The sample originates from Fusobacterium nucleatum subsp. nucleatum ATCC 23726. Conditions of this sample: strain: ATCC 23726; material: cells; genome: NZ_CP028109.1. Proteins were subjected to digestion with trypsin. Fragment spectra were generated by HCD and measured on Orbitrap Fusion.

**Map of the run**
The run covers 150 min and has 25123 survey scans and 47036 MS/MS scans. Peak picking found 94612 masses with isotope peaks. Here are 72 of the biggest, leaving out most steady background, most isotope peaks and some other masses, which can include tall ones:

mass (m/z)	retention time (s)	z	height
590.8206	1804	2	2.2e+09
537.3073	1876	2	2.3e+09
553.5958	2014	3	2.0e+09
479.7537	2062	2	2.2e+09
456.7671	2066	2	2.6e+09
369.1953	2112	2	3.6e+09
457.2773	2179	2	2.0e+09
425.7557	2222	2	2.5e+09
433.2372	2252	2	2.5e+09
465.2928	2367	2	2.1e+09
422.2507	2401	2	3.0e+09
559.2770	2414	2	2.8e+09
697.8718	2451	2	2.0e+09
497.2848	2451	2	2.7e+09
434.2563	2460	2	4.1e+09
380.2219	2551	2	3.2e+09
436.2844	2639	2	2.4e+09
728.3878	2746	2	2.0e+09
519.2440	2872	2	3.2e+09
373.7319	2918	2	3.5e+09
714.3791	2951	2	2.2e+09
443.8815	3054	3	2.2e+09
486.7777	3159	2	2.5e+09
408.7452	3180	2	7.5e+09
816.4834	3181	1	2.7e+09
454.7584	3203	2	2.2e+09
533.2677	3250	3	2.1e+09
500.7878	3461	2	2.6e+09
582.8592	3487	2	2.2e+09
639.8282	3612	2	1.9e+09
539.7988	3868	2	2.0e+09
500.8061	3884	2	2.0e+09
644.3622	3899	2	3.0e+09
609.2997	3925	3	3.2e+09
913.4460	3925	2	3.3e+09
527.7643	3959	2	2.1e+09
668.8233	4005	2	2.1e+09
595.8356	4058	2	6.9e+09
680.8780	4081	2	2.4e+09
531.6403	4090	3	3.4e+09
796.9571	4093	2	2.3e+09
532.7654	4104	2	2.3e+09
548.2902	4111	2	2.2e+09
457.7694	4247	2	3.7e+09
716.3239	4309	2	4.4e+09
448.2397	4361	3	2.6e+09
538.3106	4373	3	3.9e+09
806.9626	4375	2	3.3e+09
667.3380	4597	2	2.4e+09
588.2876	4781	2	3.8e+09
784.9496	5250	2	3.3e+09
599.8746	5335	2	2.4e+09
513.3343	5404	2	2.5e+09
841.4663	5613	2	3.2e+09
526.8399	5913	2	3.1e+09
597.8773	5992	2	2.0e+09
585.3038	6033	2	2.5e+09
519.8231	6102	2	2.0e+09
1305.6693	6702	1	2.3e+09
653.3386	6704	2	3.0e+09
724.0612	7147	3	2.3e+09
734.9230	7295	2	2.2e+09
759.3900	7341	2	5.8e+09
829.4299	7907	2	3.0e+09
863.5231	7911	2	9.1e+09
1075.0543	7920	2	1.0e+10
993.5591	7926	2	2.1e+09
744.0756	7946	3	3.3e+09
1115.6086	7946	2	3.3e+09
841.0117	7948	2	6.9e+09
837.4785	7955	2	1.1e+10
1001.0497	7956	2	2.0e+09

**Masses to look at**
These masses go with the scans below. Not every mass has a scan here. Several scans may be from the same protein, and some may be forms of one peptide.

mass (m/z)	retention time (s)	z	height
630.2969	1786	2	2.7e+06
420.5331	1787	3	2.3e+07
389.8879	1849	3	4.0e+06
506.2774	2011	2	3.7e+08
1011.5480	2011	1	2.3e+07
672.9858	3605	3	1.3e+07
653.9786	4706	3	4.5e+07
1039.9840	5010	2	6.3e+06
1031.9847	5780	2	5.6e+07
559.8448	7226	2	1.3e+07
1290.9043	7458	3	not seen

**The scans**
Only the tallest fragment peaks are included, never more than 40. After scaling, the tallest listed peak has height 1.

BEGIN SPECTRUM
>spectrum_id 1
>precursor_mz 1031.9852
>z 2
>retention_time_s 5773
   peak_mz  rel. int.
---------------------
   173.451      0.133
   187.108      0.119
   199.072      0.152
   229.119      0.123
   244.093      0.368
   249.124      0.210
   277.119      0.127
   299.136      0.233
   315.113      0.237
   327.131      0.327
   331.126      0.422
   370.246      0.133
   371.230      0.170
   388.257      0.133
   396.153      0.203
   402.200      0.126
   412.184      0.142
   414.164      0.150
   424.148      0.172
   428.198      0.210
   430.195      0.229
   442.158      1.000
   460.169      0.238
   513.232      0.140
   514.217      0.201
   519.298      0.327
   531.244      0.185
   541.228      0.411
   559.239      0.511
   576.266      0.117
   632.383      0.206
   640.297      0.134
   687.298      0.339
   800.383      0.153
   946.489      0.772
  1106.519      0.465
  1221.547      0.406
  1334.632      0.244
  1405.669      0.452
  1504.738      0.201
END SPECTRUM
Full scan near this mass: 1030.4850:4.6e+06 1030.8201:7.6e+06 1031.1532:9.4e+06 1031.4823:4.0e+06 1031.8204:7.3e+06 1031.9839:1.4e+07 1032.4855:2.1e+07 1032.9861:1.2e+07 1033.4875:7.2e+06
Fragment annotation: 388.257 y3, 519.298 y4, 632.383 y5, 946.489 y8, 1106.519 y9, 1221.547 y10, 1334.632 y11, 1405.669 y12, 1504.738 y13, 460.169 b5, 559.239 b6, 370.246 y3-H2O, 371.230 y3-NH3, 199.072 b2-H2O, 327.131 b4-H2O, 442.158 b5-H2O, 541.228 b6-H2O, 640.297 b7-H2O, 531.244 a6, 229.119 internal-LD, 244.093 internal-GAD, 315.113 internal-C(cam)PG, 331.126 internal-SGAD, 428.198 internal-PGC(cam)L, 687.298 internal-PGC(cam)LMQ
Putative peptide: ESGADVVALDC(cam)PGC(cam)LMQIK (99%)
Source protein: Putative iron-sulfur cluster-binding protein (HMPREF0397_1653, D5REL8)

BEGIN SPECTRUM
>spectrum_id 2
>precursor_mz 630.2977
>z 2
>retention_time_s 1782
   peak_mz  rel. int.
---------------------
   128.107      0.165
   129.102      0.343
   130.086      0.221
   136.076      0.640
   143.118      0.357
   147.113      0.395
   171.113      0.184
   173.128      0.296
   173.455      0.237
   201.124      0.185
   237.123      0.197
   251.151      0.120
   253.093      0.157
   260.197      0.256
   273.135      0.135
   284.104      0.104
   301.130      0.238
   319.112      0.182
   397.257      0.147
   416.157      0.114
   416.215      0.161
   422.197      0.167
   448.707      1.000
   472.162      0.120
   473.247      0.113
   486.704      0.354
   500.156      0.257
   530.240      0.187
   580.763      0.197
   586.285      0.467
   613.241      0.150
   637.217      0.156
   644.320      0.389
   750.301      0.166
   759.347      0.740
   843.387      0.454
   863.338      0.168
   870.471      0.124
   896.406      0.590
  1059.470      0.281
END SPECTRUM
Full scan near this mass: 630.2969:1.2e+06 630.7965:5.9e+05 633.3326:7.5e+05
Fragment annotation: 147.113 y1, 260.197 y2, 397.257 y3, 644.320 y5, 759.347 y6, 896.406 y7, 448.707 y7²⁺, 1059.470 y8, 530.240 y8²⁺, 580.763 y9²⁺, 201.124 b2, 863.338 b7, 129.102 y1-H2O, 130.086 y1-NH3, 173.128 a2, 251.151 internal-HL, 253.093 internal-HD, 273.135 internal-YH-CO, 301.130 internal-YH, 416.157 internal-YHD, 500.156 internal-HDSC(cam), 136.076 Imm-Y
Putative peptide: VTYHDSC(cam)HLK (99%)
Source protein: Putative iron-sulfur cluster-binding protein (HMPREF0397_1653, D5REL8)

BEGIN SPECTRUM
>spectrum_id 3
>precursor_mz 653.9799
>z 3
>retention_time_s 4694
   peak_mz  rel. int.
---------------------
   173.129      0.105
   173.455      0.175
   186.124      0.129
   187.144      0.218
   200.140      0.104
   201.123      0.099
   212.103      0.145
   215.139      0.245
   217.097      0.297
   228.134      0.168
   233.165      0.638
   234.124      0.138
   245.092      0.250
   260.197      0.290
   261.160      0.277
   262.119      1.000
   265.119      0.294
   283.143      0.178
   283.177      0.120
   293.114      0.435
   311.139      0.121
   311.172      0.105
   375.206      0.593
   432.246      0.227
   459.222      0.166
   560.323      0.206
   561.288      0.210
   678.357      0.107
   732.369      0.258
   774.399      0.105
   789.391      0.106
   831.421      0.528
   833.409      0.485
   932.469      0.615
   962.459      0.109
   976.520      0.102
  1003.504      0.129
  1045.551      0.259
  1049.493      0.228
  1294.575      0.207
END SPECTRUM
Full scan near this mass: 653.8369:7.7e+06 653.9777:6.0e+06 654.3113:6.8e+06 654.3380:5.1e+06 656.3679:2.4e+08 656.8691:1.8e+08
Fragment annotation: 375.206 y3, 560.323 y5, 732.369 y7, 962.459 y9, 1049.493 y10, 1294.575 y13, 261.160 b2, 233.165 a2, 228.134 internal-LGG, 283.177 internal-GKP
Putative peptide: LFYELGGMSETGDGKPMK (90%)
Source protein: Putative iron-sulfur cluster-binding protein (HMPREF0397_1653, D5REL8)

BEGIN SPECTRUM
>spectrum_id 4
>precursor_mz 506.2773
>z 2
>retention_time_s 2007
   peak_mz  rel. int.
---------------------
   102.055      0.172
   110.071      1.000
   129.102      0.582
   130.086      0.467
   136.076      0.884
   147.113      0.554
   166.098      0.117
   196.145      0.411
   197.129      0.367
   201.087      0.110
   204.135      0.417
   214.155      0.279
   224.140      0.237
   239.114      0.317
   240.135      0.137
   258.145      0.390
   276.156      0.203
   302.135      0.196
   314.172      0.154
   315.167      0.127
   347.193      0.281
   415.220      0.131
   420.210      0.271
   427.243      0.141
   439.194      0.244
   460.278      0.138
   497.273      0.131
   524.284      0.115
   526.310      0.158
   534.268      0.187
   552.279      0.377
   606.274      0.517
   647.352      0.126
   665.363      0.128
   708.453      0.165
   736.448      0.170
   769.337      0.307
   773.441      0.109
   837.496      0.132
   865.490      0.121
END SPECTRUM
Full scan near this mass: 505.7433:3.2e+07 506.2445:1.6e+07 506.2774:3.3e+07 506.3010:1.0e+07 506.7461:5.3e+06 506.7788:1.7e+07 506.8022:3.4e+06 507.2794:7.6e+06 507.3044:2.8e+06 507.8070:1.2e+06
Fragment annotation: 147.113 y1, 276.156 y2, 347.193 y3, 460.278 y4, 773.441 y7, 239.114 b2, 439.194 b4, 552.279 b5, 665.363 b6, 129.102 y1-H2O, 130.086 y1-NH3, 258.145 y2-H2O, 534.268 b5-H2O, 647.352 b6-H2O, 524.284 a5, 497.273 p-H2O²⁺, 201.087 internal-AE, 302.135 internal-TAE, 314.172 internal-AEI, 415.220 internal-TAEI, 102.055 Imm-E, 110.071 Imm-H
Putative peptide: HTAEIIAEK (99%)
Source protein: Putative iron-sulfur cluster-binding protein (HMPREF0397_1653, D5REL8)

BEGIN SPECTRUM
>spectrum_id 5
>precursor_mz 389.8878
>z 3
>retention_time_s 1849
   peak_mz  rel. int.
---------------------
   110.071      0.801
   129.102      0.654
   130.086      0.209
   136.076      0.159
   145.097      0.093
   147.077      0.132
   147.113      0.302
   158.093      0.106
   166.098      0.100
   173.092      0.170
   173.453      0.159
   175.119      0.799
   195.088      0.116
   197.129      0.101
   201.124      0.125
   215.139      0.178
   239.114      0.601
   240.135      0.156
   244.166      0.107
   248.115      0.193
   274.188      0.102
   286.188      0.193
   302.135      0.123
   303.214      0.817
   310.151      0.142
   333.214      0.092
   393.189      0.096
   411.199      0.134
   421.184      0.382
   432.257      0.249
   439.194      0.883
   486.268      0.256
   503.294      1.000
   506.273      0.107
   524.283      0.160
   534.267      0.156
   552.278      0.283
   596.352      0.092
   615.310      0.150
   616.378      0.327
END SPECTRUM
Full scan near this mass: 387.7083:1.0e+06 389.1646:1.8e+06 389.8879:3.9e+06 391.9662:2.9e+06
Compared with scan 4, this peptide measures about 156.10 Da heavier. The peaks in common include scan 4's b2, b4 and b5. Shifted by that mass: scan 4's y1 to 303.214 (y2 here), y2 to 432.257 (y3 here), y3 to 503.294 (y4 here), y4 to 616.378 (y5 here).
Fragment annotation: 175.119 y1, 303.214 y2, 432.257 y3, 503.294 y4, 616.378 y5, 239.114 b2, 310.151 b3, 439.194 b4, 552.278 b5, 158.093 y1-NH3, 286.188 y2-NH3, 486.268 y4-NH3, 421.184 b4-H2O, 534.267 b5-H2O, 411.199 a4, 524.283 a5, 145.097 internal-TA-CO, 173.092 internal-TA, 302.135 internal-TAE, 110.071 Imm-H
Putative peptide: HTAEIIAEKR (99%)
Source protein: Putative iron-sulfur cluster-binding protein (HMPREF0397_1653, D5REL8)

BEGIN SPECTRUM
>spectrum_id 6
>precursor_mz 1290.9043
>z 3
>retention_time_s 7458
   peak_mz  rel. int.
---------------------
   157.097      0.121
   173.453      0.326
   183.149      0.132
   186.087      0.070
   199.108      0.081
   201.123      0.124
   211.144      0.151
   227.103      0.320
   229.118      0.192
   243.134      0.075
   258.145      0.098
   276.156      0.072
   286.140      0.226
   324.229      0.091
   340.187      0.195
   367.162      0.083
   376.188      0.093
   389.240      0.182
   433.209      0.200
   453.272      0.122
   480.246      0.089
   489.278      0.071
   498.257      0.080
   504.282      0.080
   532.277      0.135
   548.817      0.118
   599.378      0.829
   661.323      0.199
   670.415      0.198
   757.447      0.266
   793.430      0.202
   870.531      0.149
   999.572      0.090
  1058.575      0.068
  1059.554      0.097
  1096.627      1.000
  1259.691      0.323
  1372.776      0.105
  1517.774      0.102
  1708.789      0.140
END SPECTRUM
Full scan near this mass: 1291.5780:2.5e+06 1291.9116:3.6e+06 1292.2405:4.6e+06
Fragment annotation: 276.156 y2, 389.240 y3, 599.378 y5, 670.415 y6, 757.447 y7, 870.531 y8, 999.572 y9, 1096.627 y10, 548.817 y10²⁺, 1259.691 y11, 1372.776 y12, 157.097 b2, 286.140 b3, 433.209 b4, 532.277 b5, 661.323 b6, 258.145 a3, 504.282 a5, 183.149 internal-PI-CO, 199.108 internal-PE-CO, 201.123 internal-SL, 211.144 internal-PI, 227.103 internal-PE, 229.118 internal-VE, 243.134 internal-EI, 324.229 internal-PIL, 340.187 internal-PEI, 376.188 internal-VEF, 453.272 internal-PILE, 498.257 internal-PEISA
Putative peptide: GVEFVEMNDC(cam)DNC(cam)C(cam)GFGGSYSLLYPEISAPILEK (90%)
Source protein: Putative iron-sulfur cluster-binding protein (HMPREF0397_1653, D5REL8)

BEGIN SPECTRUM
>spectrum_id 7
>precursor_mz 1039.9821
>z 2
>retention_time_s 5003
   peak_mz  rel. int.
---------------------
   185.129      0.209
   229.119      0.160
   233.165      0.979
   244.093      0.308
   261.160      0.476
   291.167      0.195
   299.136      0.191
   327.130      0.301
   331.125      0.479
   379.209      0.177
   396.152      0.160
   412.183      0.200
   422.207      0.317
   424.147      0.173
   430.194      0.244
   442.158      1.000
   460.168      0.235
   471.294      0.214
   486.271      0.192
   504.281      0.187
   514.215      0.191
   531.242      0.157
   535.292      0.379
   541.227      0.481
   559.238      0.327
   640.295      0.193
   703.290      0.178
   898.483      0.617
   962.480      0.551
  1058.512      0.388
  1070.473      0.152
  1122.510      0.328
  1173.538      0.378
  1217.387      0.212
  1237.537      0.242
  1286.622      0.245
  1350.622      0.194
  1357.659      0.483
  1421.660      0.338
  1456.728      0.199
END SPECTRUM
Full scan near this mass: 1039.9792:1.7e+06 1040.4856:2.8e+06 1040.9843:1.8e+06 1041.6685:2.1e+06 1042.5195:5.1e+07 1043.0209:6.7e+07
Compared with scan 1, the neutral mass is about 15.99 Da heavier. The peaks in common include that scan's b5 and b6. Shifted by that mass: that scan's y4 to 535.292, y8 to 962.480, y9 to 1122.510, y10 to 1237.537, y11 to 1350.622.
Fragment annotation: 535.292 y4, 962.480 y8, 1122.510 y9, 1237.537 y10, 1350.622 y11, 1421.660 y12, 460.168 b5, 559.238 b6, 471.294 y4-CH4SO, 898.483 y8-CH4SO, 1058.512 y9-CH4SO, 1173.538 y10-CH4SO, 1286.622 y11-CH4SO, 1357.659 y12-CH4SO, 1456.728 y13-CH4SO, 327.130 b4-H2O, 442.158 b5-H2O, 541.227 b6-H2O, 640.295 b7-H2O, 531.242 a6, 244.093 internal-GAD, 331.125 internal-SGAD, 703.290 internal-PGC(cam)LM(ox)Q
Putative peptide: ESGADVVALDC(cam)PGC(cam)LM(ox)QIK (90%)
Source protein: Putative iron-sulfur cluster-binding protein (HMPREF0397_1653, D5REL8)

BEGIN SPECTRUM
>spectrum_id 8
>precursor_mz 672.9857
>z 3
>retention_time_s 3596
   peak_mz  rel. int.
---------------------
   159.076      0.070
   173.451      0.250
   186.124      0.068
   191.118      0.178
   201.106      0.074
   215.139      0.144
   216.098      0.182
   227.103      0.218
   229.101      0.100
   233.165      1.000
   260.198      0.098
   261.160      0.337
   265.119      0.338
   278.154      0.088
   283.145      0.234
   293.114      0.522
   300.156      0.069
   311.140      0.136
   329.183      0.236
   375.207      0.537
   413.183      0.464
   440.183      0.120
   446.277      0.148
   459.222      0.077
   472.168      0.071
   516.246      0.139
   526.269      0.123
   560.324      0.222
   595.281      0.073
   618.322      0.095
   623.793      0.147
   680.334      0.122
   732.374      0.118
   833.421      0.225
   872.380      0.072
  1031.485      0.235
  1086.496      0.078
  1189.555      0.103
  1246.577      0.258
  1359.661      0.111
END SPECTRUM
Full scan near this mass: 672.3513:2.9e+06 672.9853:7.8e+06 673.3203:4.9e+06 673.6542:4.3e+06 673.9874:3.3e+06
Fragment annotation: 278.154 y2, 375.207 y3, 560.324 y5, 732.374 y7, 833.421 y8, 261.160 b2, 1031.485 y10-H2O, 516.246 y10-H2O²⁺, 233.165 a2, 300.156 internal-ELG, 440.183 internal-FYE
Putative peptide: LFYELGGM(cam)SETGDGKPMK (20%); or LFYE(cam)LGGMSETGDGKPMK (5%)
The fragments leave the site open.
Source protein: Putative iron-sulfur cluster-binding protein (HMPREF0397_1653, D5REL8), if the peptide is right

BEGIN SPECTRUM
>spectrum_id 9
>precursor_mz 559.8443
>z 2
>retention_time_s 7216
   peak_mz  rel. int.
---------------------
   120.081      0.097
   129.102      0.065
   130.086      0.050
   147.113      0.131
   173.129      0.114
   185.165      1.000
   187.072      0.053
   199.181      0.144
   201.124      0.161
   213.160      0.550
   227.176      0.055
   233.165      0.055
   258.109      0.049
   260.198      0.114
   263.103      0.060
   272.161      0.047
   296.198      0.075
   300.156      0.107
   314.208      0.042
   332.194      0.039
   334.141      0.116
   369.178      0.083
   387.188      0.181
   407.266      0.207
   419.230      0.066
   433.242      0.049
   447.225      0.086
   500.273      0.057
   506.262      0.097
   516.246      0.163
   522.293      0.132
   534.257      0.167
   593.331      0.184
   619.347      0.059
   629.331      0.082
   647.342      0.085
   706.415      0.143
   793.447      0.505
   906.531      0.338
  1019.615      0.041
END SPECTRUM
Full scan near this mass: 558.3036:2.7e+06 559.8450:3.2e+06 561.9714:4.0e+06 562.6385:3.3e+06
Fragment annotation: 147.113 y1, 260.198 y2, 407.266 y3, 522.293 y4, 593.331 y5, 706.415 y6, 793.447 y7, 906.531 y8, 1019.615 y9, 213.160 b2, 129.102 y1-H2O, 130.086 y1-NH3, 185.165 a2, 173.129 internal-IS-CO, 187.072 internal-AD, 199.181 internal-LI-CO, 201.124 internal-IS, 227.176 internal-LI, 263.103 internal-DF, 272.161 internal-SLA, 296.198 internal-LIS-H2O, 300.156 internal-LAD, 314.208 internal-LIS, 334.141 internal-ADF, 387.188 internal-SLAD, 447.225 internal-LADF, 120.081 Imm-F
Putative peptide: VLISLADFIK (99%)
Source protein: Polyprenyl synthetase (ispA, D5RBT3)

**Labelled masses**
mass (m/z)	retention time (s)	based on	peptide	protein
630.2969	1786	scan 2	VTYHDSC(cam)HLK	Putative iron-sulfur cluster-binding protein (D5REL8)
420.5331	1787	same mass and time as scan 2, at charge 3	VTYHDSC(cam)HLK	Putative iron-sulfur cluster-binding protein (D5REL8)
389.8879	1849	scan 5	HTAEIIAEKR	Putative iron-sulfur cluster-binding protein (D5REL8)
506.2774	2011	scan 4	HTAEIIAEK	Putative iron-sulfur cluster-binding protein (D5REL8)
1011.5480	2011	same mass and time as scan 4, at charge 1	HTAEIIAEK	Putative iron-sulfur cluster-binding protein (D5REL8)
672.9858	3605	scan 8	LFYELGGM(cam)SETGDGKPMK (only a guess)	Putative iron-sulfur cluster-binding protein (D5REL8), if the peptide is right
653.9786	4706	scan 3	LFYELGGMSETGDGKPMK	Putative iron-sulfur cluster-binding protein (D5REL8)
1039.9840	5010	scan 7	ESGADVVALDC(cam)PGC(cam)LM(ox)QIK	Putative iron-sulfur cluster-binding protein (D5REL8)
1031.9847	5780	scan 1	ESGADVVALDC(cam)PGC(cam)LMQIK	Putative iron-sulfur cluster-binding protein (D5REL8)
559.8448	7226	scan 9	VLISLADFIK	ispA
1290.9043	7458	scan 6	GVEFVEMNDC(cam)DNC(cam)C(cam)GFGGSYSLLYPEISAPILEK	Putative iron-sulfur cluster-binding protein (D5REL8)

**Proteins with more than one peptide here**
- Scans 1, 2, 3, 4, 5, 6 and 7: 6 peptides of Putative iron-sulfur cluster-binding protein (HMPREF0397_1653, D5REL8). These scans cover residues 589-616, 634-667, 674-692 and 707-716 of its 719 residues. Scan 8 may belong here too.